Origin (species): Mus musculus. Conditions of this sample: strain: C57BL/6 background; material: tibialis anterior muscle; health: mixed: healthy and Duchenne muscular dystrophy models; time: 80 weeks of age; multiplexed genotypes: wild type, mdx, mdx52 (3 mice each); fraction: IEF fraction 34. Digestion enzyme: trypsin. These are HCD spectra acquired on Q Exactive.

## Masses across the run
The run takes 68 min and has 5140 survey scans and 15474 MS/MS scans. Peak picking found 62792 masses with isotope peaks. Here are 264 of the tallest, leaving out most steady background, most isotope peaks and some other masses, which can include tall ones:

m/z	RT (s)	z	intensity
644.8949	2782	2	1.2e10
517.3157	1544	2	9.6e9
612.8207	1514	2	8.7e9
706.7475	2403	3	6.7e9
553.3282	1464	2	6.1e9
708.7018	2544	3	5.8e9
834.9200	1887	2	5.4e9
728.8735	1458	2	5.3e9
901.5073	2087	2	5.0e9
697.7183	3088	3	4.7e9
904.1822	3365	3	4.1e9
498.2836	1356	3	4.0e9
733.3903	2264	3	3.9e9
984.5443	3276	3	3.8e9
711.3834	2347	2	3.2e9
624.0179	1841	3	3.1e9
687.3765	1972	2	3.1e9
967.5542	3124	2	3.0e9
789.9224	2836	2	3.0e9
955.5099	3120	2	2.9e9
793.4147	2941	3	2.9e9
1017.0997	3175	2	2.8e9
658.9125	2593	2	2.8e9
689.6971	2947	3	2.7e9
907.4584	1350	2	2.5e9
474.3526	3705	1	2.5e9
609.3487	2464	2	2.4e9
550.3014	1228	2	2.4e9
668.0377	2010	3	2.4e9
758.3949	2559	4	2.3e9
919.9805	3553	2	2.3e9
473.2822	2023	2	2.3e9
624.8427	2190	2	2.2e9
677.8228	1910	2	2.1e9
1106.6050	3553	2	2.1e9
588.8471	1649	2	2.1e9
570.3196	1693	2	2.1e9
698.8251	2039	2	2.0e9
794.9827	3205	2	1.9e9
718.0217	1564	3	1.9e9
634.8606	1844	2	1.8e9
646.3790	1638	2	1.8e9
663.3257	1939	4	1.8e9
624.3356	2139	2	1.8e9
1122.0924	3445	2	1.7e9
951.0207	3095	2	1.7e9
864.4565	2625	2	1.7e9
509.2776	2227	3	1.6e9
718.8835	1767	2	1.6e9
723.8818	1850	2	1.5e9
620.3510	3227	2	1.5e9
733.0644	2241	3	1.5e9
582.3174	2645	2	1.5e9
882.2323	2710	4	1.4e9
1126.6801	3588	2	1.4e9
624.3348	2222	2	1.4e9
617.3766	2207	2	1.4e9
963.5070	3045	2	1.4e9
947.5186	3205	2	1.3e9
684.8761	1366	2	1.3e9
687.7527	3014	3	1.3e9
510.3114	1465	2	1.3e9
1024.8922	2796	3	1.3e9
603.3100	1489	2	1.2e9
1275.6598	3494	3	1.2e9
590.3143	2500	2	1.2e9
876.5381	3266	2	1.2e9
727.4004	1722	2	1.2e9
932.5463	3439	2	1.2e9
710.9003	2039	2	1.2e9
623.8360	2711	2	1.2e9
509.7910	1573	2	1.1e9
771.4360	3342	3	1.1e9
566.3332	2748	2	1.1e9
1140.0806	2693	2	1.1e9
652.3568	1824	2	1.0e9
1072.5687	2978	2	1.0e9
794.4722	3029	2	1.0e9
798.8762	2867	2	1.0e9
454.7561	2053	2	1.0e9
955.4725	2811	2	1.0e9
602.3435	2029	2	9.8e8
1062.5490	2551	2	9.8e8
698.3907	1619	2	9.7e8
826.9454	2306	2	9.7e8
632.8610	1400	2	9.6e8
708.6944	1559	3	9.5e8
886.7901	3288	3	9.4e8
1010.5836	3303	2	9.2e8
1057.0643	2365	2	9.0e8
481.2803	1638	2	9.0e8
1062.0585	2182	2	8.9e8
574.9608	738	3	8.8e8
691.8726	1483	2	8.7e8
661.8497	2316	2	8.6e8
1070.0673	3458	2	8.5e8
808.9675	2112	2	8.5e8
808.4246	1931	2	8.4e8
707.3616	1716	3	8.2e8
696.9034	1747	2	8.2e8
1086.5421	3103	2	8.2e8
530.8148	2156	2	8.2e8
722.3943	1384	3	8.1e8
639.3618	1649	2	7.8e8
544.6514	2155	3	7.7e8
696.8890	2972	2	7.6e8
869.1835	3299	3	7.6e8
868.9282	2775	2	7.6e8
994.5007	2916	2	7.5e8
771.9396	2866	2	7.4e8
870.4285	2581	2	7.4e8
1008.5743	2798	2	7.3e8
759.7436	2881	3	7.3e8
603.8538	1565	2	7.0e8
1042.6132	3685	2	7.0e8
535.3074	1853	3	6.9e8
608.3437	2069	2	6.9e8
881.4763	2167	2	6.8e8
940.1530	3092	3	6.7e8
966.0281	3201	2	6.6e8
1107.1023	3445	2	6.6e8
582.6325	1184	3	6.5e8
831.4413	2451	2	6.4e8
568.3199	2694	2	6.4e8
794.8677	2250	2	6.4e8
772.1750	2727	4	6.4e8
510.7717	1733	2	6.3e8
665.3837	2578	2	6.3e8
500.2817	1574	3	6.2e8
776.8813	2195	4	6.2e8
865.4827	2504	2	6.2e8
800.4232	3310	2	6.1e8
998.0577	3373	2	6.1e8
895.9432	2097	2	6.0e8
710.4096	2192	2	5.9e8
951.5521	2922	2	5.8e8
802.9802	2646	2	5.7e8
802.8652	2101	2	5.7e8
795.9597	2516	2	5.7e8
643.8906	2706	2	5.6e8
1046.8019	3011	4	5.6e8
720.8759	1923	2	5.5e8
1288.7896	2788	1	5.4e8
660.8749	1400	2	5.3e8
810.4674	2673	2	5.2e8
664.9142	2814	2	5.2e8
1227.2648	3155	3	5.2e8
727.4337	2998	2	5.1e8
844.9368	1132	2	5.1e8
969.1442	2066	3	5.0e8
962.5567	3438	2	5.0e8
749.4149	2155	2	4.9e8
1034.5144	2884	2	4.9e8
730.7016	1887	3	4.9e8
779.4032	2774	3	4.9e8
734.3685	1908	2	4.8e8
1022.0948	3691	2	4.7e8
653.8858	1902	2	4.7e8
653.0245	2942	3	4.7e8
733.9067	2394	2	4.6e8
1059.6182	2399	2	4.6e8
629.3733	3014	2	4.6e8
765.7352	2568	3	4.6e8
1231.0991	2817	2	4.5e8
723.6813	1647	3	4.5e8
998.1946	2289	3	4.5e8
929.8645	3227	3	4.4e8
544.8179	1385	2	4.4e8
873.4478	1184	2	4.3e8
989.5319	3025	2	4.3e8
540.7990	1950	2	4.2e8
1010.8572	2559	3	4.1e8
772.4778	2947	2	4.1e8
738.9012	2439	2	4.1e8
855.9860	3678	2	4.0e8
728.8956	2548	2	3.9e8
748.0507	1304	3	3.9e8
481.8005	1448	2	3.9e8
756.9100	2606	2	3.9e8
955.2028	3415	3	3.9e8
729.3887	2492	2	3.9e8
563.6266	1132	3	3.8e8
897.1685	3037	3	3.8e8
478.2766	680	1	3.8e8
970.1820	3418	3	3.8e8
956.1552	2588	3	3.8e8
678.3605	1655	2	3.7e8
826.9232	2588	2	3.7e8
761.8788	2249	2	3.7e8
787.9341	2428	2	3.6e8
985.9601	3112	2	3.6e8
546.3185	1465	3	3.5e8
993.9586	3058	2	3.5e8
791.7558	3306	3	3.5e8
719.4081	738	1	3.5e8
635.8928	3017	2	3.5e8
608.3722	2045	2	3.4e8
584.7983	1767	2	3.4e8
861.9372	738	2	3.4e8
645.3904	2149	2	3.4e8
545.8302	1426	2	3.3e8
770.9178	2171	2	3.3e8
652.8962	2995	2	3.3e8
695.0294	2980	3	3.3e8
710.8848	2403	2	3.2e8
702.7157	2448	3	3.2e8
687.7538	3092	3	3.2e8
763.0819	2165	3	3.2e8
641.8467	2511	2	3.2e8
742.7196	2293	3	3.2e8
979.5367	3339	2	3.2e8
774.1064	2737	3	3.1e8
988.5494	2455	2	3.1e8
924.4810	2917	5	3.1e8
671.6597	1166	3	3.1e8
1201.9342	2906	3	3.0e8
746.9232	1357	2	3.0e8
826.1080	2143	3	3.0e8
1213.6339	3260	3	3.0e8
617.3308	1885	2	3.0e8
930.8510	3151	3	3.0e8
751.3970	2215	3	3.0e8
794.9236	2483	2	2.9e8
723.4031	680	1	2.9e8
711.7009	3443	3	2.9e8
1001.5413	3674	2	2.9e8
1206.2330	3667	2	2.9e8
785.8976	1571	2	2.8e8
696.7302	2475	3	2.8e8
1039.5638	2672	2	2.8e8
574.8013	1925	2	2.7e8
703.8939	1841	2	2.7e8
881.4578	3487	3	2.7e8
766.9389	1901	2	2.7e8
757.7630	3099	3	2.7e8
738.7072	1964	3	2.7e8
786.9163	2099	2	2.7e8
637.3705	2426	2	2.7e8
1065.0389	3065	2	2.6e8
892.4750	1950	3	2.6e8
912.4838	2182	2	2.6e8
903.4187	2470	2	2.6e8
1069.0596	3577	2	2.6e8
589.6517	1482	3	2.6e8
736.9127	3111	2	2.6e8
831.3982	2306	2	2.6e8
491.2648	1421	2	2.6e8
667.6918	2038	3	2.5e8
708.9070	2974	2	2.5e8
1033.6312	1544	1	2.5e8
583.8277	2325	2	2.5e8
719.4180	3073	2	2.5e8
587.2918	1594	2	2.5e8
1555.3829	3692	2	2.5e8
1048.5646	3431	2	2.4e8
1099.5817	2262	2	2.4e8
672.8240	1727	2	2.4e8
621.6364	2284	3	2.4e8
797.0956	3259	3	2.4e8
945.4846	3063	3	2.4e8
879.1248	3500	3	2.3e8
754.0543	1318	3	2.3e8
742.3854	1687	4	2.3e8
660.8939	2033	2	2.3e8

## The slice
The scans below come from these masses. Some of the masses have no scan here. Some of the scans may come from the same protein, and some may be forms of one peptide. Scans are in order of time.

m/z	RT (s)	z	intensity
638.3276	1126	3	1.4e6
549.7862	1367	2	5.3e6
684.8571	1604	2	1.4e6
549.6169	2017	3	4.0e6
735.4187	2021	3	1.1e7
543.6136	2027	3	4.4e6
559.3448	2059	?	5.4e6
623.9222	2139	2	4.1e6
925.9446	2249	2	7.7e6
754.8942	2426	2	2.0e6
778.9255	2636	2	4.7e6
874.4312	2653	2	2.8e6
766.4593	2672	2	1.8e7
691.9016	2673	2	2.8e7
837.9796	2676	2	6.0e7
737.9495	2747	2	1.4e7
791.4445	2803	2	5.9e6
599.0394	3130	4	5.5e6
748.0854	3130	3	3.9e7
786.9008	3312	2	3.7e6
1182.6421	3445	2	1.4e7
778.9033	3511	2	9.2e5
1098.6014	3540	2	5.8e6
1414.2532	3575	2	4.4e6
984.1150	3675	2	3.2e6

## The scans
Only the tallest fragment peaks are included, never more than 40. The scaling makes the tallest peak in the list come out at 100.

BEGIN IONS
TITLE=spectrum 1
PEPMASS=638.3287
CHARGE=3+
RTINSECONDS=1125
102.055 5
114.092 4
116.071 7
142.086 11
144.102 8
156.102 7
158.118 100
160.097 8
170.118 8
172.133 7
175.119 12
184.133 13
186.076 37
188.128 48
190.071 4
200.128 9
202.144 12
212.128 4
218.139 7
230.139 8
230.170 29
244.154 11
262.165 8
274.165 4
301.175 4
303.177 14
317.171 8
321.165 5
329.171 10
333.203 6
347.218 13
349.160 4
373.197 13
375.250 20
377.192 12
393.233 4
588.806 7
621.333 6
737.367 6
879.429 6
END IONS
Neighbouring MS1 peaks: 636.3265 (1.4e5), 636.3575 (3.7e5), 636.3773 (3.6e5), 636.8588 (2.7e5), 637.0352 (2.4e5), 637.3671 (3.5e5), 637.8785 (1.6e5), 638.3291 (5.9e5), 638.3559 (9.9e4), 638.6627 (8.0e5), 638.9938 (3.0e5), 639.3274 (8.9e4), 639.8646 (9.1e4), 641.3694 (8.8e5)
Marked peaks: 175.119 y1 +R | 303.177 y2 +Q | 588.806 y7++ | 393.233 b1 +(tmt)-Y | 737.367 b5 | 102.055 immonium E | 230.170 cleaved tag
Putative IDs:
1. (tmt)-YAGTDEEK(tmt)EEQR	90%
Source protein: Putative deoxyribonuclease TATDN3 (Tatdn3, Q3U1C6)

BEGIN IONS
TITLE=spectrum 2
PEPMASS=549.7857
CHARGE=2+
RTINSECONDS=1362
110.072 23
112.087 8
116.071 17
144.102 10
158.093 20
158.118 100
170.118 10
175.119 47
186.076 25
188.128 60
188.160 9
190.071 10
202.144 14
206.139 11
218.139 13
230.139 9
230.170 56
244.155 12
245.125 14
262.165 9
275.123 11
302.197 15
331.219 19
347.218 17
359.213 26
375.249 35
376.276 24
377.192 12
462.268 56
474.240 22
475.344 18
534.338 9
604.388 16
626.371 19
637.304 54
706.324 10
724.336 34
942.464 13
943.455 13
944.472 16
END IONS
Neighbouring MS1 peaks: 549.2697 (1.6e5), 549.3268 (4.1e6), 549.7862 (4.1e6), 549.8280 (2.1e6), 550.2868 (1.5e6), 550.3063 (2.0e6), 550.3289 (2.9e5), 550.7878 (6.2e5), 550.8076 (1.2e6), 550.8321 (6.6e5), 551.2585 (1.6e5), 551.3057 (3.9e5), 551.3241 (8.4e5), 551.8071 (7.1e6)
Marked peaks: 175.119 y1 +R | 462.268 y4 +SIS | 359.213 b1 +(tmt)-E | 637.304 b3 +YD | 724.336 b4 +S | 158.093 y1-NH3 | 245.125 y2-NH3 | 706.324 b4-H2O | 331.219 a1 | 112.087 immonium R-NH3 | 230.170 cleaved tag
Putative IDs:
1. (tmt)-EYDSISR	95%
Source protein: Alpha-soluble NSF attachment protein (Napa, Q9DB05)

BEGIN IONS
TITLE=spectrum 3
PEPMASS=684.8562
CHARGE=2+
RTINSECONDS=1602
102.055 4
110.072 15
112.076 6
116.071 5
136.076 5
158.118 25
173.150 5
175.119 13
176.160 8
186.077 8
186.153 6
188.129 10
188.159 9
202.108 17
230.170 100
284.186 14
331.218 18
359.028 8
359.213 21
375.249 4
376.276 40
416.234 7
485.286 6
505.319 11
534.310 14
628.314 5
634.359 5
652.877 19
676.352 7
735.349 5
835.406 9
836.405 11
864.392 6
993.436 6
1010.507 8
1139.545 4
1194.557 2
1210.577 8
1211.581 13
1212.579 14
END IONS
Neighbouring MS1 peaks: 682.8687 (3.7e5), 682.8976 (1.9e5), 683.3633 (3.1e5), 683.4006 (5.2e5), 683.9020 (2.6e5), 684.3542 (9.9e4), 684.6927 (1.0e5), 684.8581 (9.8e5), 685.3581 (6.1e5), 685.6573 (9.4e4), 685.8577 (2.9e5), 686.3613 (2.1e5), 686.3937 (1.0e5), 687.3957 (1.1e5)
Marked peaks: 376.276 y1 +K(tmt) | 505.319 y2 +E | 634.359 y3 +E | 1010.507 y6 +GTW(diox) | 359.213 b1 +(tmt)-E | 416.234 b2 +G | 735.349 b4 +TW(diox) | 864.392 b5 +E | 993.436 b6 +E | 835.406 y4-NH3 | 331.218 a1 | 836.405 a5 | 102.055 immonium E | 230.170 cleaved tag
Putative IDs:
1. (tmt)-EGTW(diox)EEK(tmt)	90%
Source protein: GDP-fucose protein O-fucosyltransferase 2 (Pofut2, Q8VHI3)

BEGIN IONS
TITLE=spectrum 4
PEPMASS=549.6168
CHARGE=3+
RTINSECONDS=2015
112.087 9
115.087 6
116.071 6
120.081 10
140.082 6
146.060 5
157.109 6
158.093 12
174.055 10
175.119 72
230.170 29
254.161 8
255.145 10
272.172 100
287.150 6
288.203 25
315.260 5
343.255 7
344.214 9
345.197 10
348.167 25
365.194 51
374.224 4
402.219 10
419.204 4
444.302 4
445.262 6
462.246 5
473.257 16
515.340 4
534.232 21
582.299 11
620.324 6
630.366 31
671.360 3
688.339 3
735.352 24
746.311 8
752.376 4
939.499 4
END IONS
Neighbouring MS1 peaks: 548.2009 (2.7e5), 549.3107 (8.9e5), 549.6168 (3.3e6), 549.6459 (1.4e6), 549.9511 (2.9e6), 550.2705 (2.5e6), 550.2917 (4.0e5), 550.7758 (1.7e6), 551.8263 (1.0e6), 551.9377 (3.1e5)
Marked peaks: 175.119 y1 +R | 272.172 y2 +P | 343.255 b1 +(tmt)-L | 444.302 b2 +T | 515.340 b3 +A | 630.366 b4 +D | 582.299 b8++ | 688.339 b10++ +PD | 157.109 y1-H2O | 158.093 y1-NH3 | 254.161 y2-H2O | 255.145 y2-NH3 | 315.260 a1 | 419.204 int. DFR | 534.232 int. DFRD | 112.087 immonium R-NH3 | 120.081 immonium F | 230.170 cleaved tag
Putative IDs:
1. (tmt)-LTADFRDDPDPR	99%
Source protein: Aspartate aminotransferase, cytoplasmic (Got1, P05201)

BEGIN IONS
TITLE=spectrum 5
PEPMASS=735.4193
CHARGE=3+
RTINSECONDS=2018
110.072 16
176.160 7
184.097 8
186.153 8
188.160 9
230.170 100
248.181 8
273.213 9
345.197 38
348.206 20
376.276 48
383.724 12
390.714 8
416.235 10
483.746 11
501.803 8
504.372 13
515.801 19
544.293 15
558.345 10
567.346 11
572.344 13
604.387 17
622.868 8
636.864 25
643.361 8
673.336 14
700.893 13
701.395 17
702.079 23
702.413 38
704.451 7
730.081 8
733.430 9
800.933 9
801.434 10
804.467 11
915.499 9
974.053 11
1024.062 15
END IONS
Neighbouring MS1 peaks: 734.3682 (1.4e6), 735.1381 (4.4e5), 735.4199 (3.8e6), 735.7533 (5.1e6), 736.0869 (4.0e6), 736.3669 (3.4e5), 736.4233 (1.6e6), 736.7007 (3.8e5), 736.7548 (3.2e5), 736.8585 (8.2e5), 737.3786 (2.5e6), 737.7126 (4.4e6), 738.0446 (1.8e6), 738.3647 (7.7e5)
Marked peaks: 376.276 y1 +K(tmt) | 604.387 y2 +K(succ) | 733.430 y3 +E | 804.467 y4 +A | 345.197 b1 +(tmt)-D | 416.235 b2 +A | 544.293 b3 +Q | 673.336 b4 +E | 515.801 b5++ +K(tmt) | 572.344 b6++ +L | 636.864 b7++ +E | 700.893 b8++ +Q | 800.933 b10++ +AE | 915.499 y5-NH3 | 230.170 cleaved tag | 701.395 b8++ isotope | 801.434 b10++ isotope
Putative IDs:
1. (tmt)-DAQEK(tmt)LEQAEK(succ)K(tmt)	90%
Source protein: Tropomyosin beta chain (Tpm2, P58774)

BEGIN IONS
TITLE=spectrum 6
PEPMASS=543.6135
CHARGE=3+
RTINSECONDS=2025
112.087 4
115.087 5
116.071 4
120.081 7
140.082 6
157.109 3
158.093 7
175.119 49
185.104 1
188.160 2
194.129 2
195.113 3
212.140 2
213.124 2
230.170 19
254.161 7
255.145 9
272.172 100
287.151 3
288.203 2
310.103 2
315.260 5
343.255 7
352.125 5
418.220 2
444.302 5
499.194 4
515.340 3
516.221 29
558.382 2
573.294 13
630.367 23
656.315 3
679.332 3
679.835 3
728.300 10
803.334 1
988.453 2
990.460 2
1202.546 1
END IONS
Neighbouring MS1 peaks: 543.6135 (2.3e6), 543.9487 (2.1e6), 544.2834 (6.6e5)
Marked peaks: 175.119 y1 +R | 272.172 y2 +P | 343.255 b1 +(tmt)-L | 444.302 b2 +T | 515.340 b3 +A | 630.367 b4 +D | 573.294 b8++ | 679.332 b10++ +PD | 157.109 y1-H2O | 158.093 y1-NH3 | 254.161 y2-H2O | 255.145 y2-NH3 | 315.260 a1 | 310.103 int. D(-h2o)DP | 516.221 int. DFRD(-h2o) | 112.087 immonium R-NH3 | 120.081 immonium F | 230.170 cleaved tag | 679.835 b10++ isotope
Putative IDs:
1. (tmt)-LTADFRD(-h2o)DPDPR	45%
2. (tmt)-LTADFRDD(-h2o)PDPR	45%
3. none of these	10%
The fragments leave the site open.
Source protein: Aspartate aminotransferase, cytoplasmic (Got1, P05201)

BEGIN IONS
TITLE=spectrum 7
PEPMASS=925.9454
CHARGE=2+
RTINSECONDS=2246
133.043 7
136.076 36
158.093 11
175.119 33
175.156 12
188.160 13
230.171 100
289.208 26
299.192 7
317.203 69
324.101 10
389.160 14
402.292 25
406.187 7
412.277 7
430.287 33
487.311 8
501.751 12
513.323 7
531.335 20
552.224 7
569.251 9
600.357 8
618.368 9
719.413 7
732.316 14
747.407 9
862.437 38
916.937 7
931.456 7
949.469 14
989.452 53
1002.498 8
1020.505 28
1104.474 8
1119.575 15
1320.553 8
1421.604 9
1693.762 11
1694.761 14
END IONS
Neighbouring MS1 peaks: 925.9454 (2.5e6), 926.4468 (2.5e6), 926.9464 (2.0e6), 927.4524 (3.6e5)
Marked peaks: 175.119 y1 +R | 406.187 y3 +C(cam)A | 569.251 y4 +Y | 732.316 y5 +Y | 989.452 y8 +SAV | 1104.474 y9 +D | 1320.553 y11 +SE | 1421.604 y12 +T | 317.203 b1 +(tmt)-S | 430.287 b2 +L | 531.335 b3 +T | 618.368 b4 +S | 747.407 b5 +E | 862.437 b6 +D | 949.469 b7 +S | 1020.505 b8 +A | 1119.575 b9 +V | 158.093 y1-NH3 | 389.160 y3-NH3 | 552.224 y4-NH3 | 412.277 b2-H2O | 513.323 b3-H2O | 600.357 b4-H2O | 931.456 b7-H2O | 1002.498 b8-H2O | 289.208 a1 | 402.292 a2 | 719.413 a5 | 916.937 precursor-H2O++ | 324.101 int. YC(cam) | 133.043 immonium C(cam) | 136.076 immonium Y | 230.171 cleaved tag
Putative IDs:
1. (tmt)-SLTSEDSAVYYC(cam)AR	99%
Source protein: a variant or close relative of Ig-like domain-containing protein (Q9D8L4)

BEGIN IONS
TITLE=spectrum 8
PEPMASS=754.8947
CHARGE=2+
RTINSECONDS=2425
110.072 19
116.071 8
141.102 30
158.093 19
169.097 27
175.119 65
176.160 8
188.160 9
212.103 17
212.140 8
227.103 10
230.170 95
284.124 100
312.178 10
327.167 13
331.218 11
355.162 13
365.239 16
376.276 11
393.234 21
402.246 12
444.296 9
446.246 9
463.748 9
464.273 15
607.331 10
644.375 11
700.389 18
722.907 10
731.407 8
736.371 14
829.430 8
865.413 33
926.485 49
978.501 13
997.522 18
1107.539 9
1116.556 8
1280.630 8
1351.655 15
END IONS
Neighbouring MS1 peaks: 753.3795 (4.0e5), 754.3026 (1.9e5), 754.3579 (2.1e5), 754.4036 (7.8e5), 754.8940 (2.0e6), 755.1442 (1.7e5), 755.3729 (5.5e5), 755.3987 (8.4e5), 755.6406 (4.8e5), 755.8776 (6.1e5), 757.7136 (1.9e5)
Marked peaks: 175.119 y1 +R | 402.246 y3 +QV | 644.375 y5 +LE | 1116.556 y9 | 393.234 b1 +(tmt)-Y | 464.273 b2 +A | 607.331 b3 +E(me) | 736.371 b4 +E | 865.413 b5 +E | 978.501 b6 +L | 1107.539 b7 +E | 158.093 y1-NH3 | 365.239 a1 | 230.170 cleaved tag
Putative IDs:
1. (tmt)-YAE(me)EELEQVR	85%
2. none of these	15%
Source protein: Stromal interaction molecule 1 (Stim1, P70302)

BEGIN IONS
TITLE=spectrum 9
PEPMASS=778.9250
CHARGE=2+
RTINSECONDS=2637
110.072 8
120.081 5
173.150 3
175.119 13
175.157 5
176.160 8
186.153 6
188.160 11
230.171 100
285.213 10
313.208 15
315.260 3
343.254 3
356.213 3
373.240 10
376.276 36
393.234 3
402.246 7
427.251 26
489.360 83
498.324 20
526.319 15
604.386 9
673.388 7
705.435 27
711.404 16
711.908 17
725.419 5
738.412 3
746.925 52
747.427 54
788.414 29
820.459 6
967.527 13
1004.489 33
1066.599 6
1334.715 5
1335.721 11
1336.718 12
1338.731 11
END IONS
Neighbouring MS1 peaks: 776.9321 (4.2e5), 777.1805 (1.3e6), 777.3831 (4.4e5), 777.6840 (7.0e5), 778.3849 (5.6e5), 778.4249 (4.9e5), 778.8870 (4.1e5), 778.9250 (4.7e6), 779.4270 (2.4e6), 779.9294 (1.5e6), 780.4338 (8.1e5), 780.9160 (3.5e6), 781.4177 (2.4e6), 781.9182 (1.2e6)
Marked peaks: 376.276 y1 +K(tmt) | 489.360 y2 +L | 604.386 y3 +D | 705.435 y4 +T | 820.459 y5 +D | 967.527 y6 +F | 1066.599 y7 +V | 427.251 b2-CH4SO | 526.319 b3-CH4SO | 673.388 b4-CH4SO | 788.414 b5-CH4SO | 1004.489 b7-CH4SO | 746.925 precursor-CH4SO++ | 120.081 immonium F | 230.171 cleaved tag | 747.427 precursor-CH4SO++ isotope
Putative IDs:
1. (tmt)-M(ox)NVFDTDLK(tmt)	99%
Source protein: Sarcoplasmic/endoplasmic reticulum calcium ATPase 3 (Atp2a3, Q64518)

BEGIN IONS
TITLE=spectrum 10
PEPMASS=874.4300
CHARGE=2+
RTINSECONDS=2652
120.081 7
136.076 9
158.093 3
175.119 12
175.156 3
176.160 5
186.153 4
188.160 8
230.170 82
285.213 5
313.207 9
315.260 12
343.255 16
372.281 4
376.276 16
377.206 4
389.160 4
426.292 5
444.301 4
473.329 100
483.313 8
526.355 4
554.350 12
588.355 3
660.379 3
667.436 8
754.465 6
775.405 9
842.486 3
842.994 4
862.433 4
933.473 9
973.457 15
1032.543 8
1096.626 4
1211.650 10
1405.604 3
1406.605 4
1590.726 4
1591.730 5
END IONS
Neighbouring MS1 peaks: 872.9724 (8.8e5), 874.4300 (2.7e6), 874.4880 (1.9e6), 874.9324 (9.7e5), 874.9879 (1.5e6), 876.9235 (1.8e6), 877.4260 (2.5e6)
Marked peaks: 175.119 y1 +R | 973.457 y8 | 1405.604 y12 | 343.255 b1 +(tmt)-L | 444.301 b2 +T | 660.379 b4 +SE | 775.405 b5 +D | 862.433 b6 +S | 933.473 b7 +A | 1032.543 b8 +V | 158.093 y1-NH3 | 389.160 y3-NH3 | 426.292 b2-H2O | 315.260 a1 | 120.081 immonium F | 136.076 immonium Y | 230.170 cleaved tag | 1406.605 y12 isotope
Putative IDs:
1. (tmt)-LTSEDSAVYFC(cam)AR	99%
Source protein: Ig-like domain-containing protein (Q9D8L4) (or a close relative)

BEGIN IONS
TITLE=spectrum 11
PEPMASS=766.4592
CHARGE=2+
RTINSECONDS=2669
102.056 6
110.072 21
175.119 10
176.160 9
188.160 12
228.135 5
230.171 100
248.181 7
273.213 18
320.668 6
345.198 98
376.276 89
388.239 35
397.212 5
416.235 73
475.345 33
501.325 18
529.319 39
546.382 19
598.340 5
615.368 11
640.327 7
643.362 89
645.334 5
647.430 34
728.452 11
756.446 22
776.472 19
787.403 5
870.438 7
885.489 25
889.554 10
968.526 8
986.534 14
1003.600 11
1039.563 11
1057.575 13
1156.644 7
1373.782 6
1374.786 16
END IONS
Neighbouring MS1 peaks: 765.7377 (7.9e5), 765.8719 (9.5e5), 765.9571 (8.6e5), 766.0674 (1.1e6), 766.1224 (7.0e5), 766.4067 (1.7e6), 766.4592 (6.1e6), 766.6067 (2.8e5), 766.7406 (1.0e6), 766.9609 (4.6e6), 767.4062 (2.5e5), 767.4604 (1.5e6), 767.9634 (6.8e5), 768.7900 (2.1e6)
Marked peaks: 376.276 y1 +K(tmt) | 475.345 y2 +V | 546.382 y3 +A | 647.430 y4 +T | 776.472 y5 +E | 889.554 y6 +I | 1003.600 y7 +N | 345.198 b1 +(tmt)-D | 416.235 b2 +A | 529.319 b3 +L | 643.362 b4 +N | 756.446 b5 +I | 885.489 b6 +E | 986.534 b7 +T | 1057.575 b8 +A | 1156.644 b9 +V | 968.526 b7-H2O | 1039.563 b8-H2O | 388.239 a2 | 501.325 a3 | 615.368 a4 | 728.452 a5 | 228.135 int. LN | 102.056 immonium E | 230.171 cleaved tag
Putative IDs:
1. (tmt)-DALNIETAVK(tmt)	99%
Source protein: Annexin A2 (Anxa2, P07356)

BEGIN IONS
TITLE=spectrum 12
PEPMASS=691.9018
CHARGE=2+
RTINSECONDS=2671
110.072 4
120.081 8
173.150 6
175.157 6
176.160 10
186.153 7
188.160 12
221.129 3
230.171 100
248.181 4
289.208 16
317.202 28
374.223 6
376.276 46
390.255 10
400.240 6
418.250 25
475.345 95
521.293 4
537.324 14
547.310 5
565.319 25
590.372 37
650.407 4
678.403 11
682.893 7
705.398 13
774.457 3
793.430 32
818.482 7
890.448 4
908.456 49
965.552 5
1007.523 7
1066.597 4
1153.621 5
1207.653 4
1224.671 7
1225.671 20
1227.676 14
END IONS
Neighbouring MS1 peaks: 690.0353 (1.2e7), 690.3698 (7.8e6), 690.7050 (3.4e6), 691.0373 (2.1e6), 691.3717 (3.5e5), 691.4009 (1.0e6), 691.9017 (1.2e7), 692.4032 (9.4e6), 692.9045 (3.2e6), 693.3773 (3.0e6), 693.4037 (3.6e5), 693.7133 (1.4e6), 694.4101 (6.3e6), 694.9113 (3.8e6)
Marked peaks: 376.276 y1 +K(tmt) | 475.345 y2 +V | 590.372 y3 +D | 705.398 y4 +D | 818.482 y5 +L | 965.552 y6 +F | 1066.597 y7 +T | 317.202 b1 +(tmt)-S | 418.250 b2 +T | 565.319 b3 +F | 678.403 b4 +L | 793.430 b5 +D | 908.456 b6 +D | 1007.523 b7 +V | 400.240 b2-H2O | 547.310 b3-H2O | 890.448 b6-H2O | 289.208 a1 | 390.255 a2 | 537.324 a3 | 650.407 a4 | 682.893 precursor-H2O++ | 120.081 immonium F | 230.171 cleaved tag
Putative IDs:
1. (tmt)-STFLDDVK(tmt)	99%
Source protein: Complement component C9 (C9, P06683)

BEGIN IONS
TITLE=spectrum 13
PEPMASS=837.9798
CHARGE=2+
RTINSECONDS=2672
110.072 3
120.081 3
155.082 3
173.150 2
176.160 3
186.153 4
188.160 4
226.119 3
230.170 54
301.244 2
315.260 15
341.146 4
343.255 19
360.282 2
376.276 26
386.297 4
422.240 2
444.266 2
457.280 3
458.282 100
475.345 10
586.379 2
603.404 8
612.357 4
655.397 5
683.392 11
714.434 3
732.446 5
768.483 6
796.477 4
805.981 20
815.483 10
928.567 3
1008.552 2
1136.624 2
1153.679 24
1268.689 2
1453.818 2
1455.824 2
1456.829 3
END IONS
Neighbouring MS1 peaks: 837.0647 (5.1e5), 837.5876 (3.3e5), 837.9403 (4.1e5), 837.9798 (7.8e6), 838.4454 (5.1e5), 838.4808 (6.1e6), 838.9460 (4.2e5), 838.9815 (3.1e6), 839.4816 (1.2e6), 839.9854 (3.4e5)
Marked peaks: 376.276 y1 +K(tmt) | 475.345 y2 +V | 603.404 y3 +Q | 732.446 y4 +E | 343.255 b1 +(tmt)-L | 458.282 b2 +D | 612.357 b4 +PG | 683.392 b5 +A | 796.477 b6 +I | 586.379 y3-NH3 | 714.434 y4-H2O | 815.483 y5-CH4SO | 928.567 y6-CH4SO | 1153.679 y9-CH4SO | 1008.552 b8-CH4SO | 315.260 a1 | 655.397 a5 | 768.483 a6 | 805.981 precursor-CH4SO++ | 155.082 int. PG | 226.119 int. PGA | 341.146 int. DPGA | 230.170 cleaved tag
Putative IDs:
1. (tmt)-LDPGAIM(ox)EQVK(tmt)	99%
Source protein: Mitochondrial import inner membrane translocase subunit Tim13 (Timm13, P62075)

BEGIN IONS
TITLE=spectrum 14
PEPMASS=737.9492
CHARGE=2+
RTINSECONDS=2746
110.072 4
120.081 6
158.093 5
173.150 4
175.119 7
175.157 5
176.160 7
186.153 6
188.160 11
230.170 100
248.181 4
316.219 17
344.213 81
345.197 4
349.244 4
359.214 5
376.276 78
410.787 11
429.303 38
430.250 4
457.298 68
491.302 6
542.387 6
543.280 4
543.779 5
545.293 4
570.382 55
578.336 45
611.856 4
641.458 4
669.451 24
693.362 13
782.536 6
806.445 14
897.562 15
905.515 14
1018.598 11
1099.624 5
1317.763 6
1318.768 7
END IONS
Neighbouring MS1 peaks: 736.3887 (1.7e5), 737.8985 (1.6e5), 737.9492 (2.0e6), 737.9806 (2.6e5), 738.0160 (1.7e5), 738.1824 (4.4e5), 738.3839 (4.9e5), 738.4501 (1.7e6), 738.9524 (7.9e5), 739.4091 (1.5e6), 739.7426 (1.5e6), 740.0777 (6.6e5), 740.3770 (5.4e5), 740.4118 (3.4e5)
Marked peaks: 376.276 y1 +K(tmt) | 491.302 y2 +D | 578.336 y3 +S | 693.362 y4 +D | 806.445 y5 +L | 905.515 y6 +V | 1018.598 y7 +I | 344.213 b1 +(tmt)-N | 457.298 b2 +I | 570.382 b3 +I | 669.451 b4 +V | 782.536 b5 +L | 897.562 b6 +D | 1099.624 b8 +SD | 316.219 a1 | 429.303 a2 | 542.387 a3 | 641.458 a4 | 230.170 cleaved tag
Putative IDs:
1. (tmt)-NIIVLDSDK(tmt)	99%
Source protein: Intermembrane lipid transfer protein VPS13A (Vps13a, Q5H8C4)

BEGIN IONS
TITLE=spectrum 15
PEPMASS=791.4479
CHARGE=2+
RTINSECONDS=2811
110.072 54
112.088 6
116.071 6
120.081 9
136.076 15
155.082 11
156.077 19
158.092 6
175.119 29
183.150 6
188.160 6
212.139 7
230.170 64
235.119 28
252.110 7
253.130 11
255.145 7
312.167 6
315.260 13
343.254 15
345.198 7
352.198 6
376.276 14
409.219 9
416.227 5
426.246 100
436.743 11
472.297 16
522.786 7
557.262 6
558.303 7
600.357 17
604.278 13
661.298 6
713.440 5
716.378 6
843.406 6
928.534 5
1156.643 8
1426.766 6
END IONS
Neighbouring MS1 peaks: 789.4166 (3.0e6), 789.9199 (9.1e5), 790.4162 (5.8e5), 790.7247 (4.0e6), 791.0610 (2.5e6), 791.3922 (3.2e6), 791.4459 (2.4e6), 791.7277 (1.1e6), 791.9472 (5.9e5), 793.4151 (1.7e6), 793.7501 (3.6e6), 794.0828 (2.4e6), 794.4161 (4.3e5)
Marked peaks: 175.119 y1 +R | 426.246 y4 +GPP | 343.254 b1 +(tmt)-L | 472.297 b2 +E | 600.357 b3 +Q | 713.440 b4 +L | 928.534 b7 +SAG | 1156.643 b9 +LD | 158.092 y1-NH3 | 255.145 y2-NH3 | 352.198 y3-NH3 | 409.219 y4-NH3 | 315.260 a1 | 155.082 int. GP | 112.088 immonium R-NH3 | 230.170 cleaved tag
Putative IDs:
1. (tmt)-LEQLSAGLDGPPR	99%
Source protein: Adenylyl cyclase-associated protein 2 (Cap2, Q9CYT6)

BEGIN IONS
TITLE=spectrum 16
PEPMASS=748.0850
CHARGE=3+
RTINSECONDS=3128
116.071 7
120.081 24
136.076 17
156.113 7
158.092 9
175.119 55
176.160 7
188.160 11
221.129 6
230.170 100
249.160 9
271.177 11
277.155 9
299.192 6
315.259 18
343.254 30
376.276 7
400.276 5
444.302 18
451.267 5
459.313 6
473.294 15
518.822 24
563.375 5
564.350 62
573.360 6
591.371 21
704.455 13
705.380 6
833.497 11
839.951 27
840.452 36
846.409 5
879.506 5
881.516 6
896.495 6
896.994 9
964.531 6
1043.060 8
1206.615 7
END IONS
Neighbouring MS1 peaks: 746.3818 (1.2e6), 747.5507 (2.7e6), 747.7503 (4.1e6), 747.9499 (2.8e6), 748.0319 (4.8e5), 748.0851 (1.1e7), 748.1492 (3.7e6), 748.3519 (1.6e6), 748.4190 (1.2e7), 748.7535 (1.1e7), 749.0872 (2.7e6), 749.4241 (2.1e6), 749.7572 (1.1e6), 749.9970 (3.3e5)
Marked peaks: 175.119 y1 +R | 451.267 y3 +YI | 564.350 y4 +L | 518.822 y6++ +K(tmt)D | 705.380 y9++ +EED | 343.254 b1 +(tmt)-L | 444.302 b2 +T | 591.371 b3 +F | 704.455 b4 +L | 833.497 b5 +E | 1206.615 b8 +EED | 839.951 b10++ +K(tmt)D | 896.495 b11++ +L | 158.092 y1-NH3 | 271.177 y2-NH3 | 573.360 b3-H2O | 315.259 a1 | 563.375 a3 | 249.160 int. LY-CO | 277.155 int. LY | 473.294 int. DK(tmt) | 120.081 immonium F | 136.076 immonium Y | 230.170 cleaved tag | 840.452 b10++ isotope | 896.994 b11++ isotope
Putative IDs:
1. (tmt)-LTFLEEEDK(tmt)DLYIR	99%
Source protein: Dipeptidyl peptidase 3 (Dpp3, Q99KK7)

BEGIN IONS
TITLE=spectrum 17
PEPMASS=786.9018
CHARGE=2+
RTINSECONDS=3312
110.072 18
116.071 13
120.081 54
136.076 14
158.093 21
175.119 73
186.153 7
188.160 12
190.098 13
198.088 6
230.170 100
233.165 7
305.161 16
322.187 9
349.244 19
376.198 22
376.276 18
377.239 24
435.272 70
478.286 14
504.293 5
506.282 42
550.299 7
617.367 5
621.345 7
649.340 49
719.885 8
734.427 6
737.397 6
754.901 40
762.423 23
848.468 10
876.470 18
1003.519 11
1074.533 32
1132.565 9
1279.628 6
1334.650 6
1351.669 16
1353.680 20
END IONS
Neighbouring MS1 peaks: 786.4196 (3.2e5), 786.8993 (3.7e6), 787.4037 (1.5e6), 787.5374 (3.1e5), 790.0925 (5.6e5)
Marked peaks: 175.119 y1 +R | 322.187 y2 +F | 435.272 y3 +L | 550.299 y4 +D | 377.239 b1 +(tmt)-F | 506.282 b2 +E | 649.340 b3 +E(me) | 762.423 b4 +L | 876.470 b5 +N | 158.093 y1-NH3 | 305.161 y2-NH3 | 1003.519 y8-CH4SO | 1132.565 y9-CH4SO | 1074.533 b7-CH4SO | 349.244 a1 | 478.286 a2 | 621.345 a3 | 734.427 a4 | 848.468 a5 | 754.901 precursor-CH4SO++ | 120.081 immonium F | 230.170 cleaved tag
Putative IDs:
1. (tmt)-FEE(me)LNM(ox)DLFR	90%
Source protein: Endoplasmic reticulum chaperone BiP (Hspa5, P20029)

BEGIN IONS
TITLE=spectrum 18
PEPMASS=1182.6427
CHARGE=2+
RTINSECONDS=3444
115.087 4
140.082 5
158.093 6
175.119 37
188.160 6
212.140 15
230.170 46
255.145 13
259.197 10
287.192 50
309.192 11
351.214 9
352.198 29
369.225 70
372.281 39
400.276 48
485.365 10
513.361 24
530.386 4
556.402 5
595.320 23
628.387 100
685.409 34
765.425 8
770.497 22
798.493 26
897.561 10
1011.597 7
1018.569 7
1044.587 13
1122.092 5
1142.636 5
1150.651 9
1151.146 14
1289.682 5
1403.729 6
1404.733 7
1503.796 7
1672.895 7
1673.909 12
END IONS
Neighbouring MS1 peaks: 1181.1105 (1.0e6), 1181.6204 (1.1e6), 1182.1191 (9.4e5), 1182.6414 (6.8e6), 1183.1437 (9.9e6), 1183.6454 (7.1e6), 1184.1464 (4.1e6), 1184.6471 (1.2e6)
Marked peaks: 175.119 y1 +R | 369.225 y3 +PP | 595.320 y5 +PE | 765.425 y7 +GI | 287.192 b1 +(tmt)-G | 400.276 b2 +L | 513.361 b3 +L | 628.387 b4 +D | 685.409 b5 +G | 798.493 b6 +L | 897.561 b7 +V | 1011.597 b8 +N | 158.093 y1-NH3 | 255.145 y2-NH3 | 351.214 y3-H2O | 352.198 y3-NH3 | 1044.587 y10-CH4SO | 1289.682 y13-CH4SO | 1403.729 y14-CH4SO | 1672.895 y17-CH4SO | 259.197 a1 | 372.281 a2 | 485.365 a3 | 770.497 a6 | 1150.651 precursor-CH4SO++ | 230.170 cleaved tag | 1151.146 precursor-CH4SO++ isotope | 1404.733 y14-CH4SO isotope | 1673.909 y17-CH4SO isotope
Putative IDs:
1. (tmt)-GLLDGLVNGSTPM(ox)VGIPEPPR	99%
Source protein: Synaptopodin 2-like protein (Synpo2l, Q8BWB1)

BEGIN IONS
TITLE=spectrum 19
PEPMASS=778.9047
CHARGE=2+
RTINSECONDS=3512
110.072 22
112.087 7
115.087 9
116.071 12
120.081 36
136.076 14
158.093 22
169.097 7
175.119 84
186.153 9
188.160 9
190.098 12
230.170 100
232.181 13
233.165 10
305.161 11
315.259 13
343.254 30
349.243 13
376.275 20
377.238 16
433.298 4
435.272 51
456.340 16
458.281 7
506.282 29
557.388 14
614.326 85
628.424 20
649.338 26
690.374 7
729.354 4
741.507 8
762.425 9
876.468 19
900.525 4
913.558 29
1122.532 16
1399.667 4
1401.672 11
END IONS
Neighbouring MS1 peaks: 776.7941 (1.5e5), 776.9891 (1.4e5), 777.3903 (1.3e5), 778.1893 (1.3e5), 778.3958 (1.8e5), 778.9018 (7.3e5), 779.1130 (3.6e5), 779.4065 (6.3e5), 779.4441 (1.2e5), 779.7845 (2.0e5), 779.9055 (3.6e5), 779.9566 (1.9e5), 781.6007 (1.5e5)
Relative to scan 17, this peptide measures about 15.99 Da lighter. Shared peaks include that scan's b1, b2, b3, b4, b5, y1 and y3.
Marked peaks: 175.119 y1 +R | 435.272 y3 +LF | 377.238 b1 +(tmt)-F | 506.282 b2 +E | 649.338 b3 +E(me) | 762.425 b4 +L | 876.468 b5 +N | 1122.532 b7 +MD | 158.093 y1-NH3 | 305.161 y2-NH3 | 349.243 a1 | 112.087 immonium R-NH3 | 120.081 immonium F | 230.170 cleaved tag
Putative IDs:
1. (tmt)-FEE(me)LNMDLFR	90%
Source protein: Endoplasmic reticulum chaperone BiP (Hspa5, P20029)

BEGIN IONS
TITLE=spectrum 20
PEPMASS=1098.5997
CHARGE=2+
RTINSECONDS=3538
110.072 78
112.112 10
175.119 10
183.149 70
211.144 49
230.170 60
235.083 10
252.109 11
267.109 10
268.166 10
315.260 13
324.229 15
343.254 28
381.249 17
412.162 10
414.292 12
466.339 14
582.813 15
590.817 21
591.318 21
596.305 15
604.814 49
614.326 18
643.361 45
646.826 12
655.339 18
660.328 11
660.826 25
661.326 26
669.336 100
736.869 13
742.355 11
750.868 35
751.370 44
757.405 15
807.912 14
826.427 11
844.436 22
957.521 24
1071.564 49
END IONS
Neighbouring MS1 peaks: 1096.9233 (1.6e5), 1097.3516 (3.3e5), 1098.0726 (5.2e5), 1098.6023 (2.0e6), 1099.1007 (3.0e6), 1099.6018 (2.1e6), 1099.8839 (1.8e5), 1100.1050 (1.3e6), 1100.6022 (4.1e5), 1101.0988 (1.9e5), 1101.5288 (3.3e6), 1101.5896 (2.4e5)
Marked peaks: 343.254 b1 +(tmt)-I | 414.292 b2 +A | 643.361 b4 +ND | 757.405 b5 +N | 844.436 b6 +S | 957.521 b7 +L | 1071.564 b8 +N | 604.814 b9++ +H | 669.336 b10++ +E | 750.868 b11++ +Y | 826.427 b6-H2O | 596.305 b9-NH3++ | 660.328 b10-H2O++ | 660.826 b10-NH3++ | 742.355 b11-NH3++ | 315.260 a1 | 183.149 int. LP-CO | 211.144 int. LP | 252.109 int. NH | 267.109 int. HE | 324.229 int. LPI | 381.249 int. PILG | 110.072 immonium H | 230.170 cleaved tag | 661.326 b10-NH3++ isotope | 751.370 b11++ isotope
Putative IDs:
1. (tmt)-IANDNSLNHEYLPILGLA	99%
Source protein: Aspartate aminotransferase, cytoplasmic (Got1, P05201)

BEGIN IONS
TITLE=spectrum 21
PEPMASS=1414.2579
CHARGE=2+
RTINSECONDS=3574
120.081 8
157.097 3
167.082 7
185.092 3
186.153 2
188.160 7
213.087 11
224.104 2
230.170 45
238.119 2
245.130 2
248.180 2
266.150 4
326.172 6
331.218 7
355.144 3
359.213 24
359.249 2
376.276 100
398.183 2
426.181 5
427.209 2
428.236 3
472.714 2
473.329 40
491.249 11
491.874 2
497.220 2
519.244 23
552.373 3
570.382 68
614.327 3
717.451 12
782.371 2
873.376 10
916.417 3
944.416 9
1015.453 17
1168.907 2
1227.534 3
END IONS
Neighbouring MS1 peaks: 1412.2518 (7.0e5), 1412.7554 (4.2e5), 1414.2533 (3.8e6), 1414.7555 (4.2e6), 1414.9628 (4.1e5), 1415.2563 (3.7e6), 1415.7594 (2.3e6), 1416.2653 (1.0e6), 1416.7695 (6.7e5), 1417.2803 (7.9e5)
Marked peaks: 376.276 y1 +K(tmt) | 473.329 y2 +P | 570.382 y3 +P | 717.451 y4 +F | 359.213 b1 +(tmt)-E | 519.244 b2 +C(cam) | 873.376 b5 +PPC(cam) | 944.416 b6 +A | 1015.453 b7 +A | 1227.534 b9 +PD | 359.249 y1-NH3 | 552.373 y3-H2O | 331.218 a1 | 491.249 a2 | 916.417 a6 | 157.097 int. PS-CO | 167.082 int. PS-H2O | 185.092 int. PS | 213.087 int. PD | 245.130 int. FP | 326.172 int. PDL | 355.144 int. C(cam)PP | 426.181 int. PPC(cam)A | 497.220 int. PPC(cam)AA | 120.081 immonium F | 230.170 cleaved tag
Putative IDs:
1. (tmt)-EC(cam)PPC(cam)AAPDLLGGPSVFIFPPK(tmt)	90%
Source protein: Ig-like domain-containing protein (Q9D8L4)

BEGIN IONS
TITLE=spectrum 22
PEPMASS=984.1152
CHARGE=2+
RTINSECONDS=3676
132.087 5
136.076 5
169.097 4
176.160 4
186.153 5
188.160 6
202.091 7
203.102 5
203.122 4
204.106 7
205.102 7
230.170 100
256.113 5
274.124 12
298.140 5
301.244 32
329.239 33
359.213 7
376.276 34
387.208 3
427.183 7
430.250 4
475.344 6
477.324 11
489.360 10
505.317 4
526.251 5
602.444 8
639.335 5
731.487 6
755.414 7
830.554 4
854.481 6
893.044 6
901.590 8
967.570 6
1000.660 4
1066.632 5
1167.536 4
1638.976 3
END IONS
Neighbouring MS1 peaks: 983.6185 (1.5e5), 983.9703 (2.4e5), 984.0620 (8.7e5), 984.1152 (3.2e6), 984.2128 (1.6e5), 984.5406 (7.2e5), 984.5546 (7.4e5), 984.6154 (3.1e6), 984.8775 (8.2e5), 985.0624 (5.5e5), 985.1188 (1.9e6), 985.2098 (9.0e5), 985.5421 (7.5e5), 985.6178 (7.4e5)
Marked peaks: 376.276 y1 +K(tmt) | 489.360 y2 +L | 602.444 y3 +L | 731.487 y4 +E | 830.554 y5 +V | 901.590 y6 +A | 1000.660 y7 +V | 1638.976 y13 | 329.239 b1 +(tmt)-V | 755.414 b5 | 854.481 b6 +V | 967.570 b7 +L | 1066.632 b8 +V | 301.244 a1 | 169.097 int. PA | 298.140 int. PAE | 427.183 int. PAEE | 526.251 int. PAEEV | 639.335 int. PAEEVL | 230.170 cleaved tag
Putative IDs:
1. (tmt)-VPAEEVLVAVELLK(tmt)	99%
Source protein: Charged multivesicular body protein 7 (Chmp7, Q8R1T1)

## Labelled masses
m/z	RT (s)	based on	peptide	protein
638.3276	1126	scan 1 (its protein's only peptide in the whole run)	(tmt)-YAGTDEEK(tmt)EEQR	Tatdn3 (rests on one peptide)
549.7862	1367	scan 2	(tmt)-EYDSISR	Napa
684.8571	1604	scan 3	(tmt)-EGTW(diox)EEK(tmt)	Pofut2
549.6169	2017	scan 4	(tmt)-LTADFRDDPDPR	Got1
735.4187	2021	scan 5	(tmt)-DAQEK(tmt)LEQAEK(succ)K(tmt)	Tpm2
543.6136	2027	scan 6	(tmt)-LTADFRD(-h2o)DPDPR (site uncertain)	Got1
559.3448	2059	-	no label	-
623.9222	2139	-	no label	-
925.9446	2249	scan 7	(tmt)-SLTSEDSAVYYC(cam)AR	a variant or close relative of Ig-like domain-containing protein (Q9D8L4)
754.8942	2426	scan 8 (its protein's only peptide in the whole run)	(tmt)-YAE(me)EELEQVR	Stim1 (rests on one peptide)
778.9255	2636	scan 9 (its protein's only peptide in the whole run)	(tmt)-M(ox)NVFDTDLK(tmt)	Atp2a3 (rests on one peptide)
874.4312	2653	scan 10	(tmt)-LTSEDSAVYFC(cam)AR	Ig-like domain-containing protein (Q9D8L4) (or a close relative)
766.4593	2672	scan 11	(tmt)-DALNIETAVK(tmt)	Anxa2
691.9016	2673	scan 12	(tmt)-STFLDDVK(tmt)	C9
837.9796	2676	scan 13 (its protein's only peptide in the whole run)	(tmt)-LDPGAIM(ox)EQVK(tmt)	Timm13 (rests on one peptide)
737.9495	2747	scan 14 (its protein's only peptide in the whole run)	(tmt)-NIIVLDSDK(tmt)	Vps13a (rests on one peptide)
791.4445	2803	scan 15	(tmt)-LEQLSAGLDGPPR	Cap2
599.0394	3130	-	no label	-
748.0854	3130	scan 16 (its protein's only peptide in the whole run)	(tmt)-LTFLEEEDK(tmt)DLYIR	Dpp3 (rests on one peptide)
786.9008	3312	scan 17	(tmt)-FEE(me)LNM(ox)DLFR	Hspa5
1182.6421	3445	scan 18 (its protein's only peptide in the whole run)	(tmt)-GLLDGLVNGSTPM(ox)VGIPEPPR	Synpo2l (rests on one peptide)
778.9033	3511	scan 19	(tmt)-FEE(me)LNMDLFR	Hspa5
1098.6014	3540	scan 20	(tmt)-IANDNSLNHEYLPILGLA	Got1
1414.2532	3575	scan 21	(tmt)-EC(cam)PPC(cam)AAPDLLGGPSVFIFPPK(tmt)	Ig-like domain-containing protein (Q9D8L4)
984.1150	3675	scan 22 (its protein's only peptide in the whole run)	(tmt)-VPAEEVLVAVELLK(tmt)	Chmp7 (rests on one peptide)

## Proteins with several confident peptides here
- Scans 4, 6 and 20: 2 peptides of Aspartate aminotransferase, cytoplasmic (Got1, P05201). These scans cover residues 21-32 and 61-78 of its 413 residues.
- Scans 7, 10 and 21: 3 peptides of Ig-like domain-containing protein (Q9D8L4) or of its close relatives.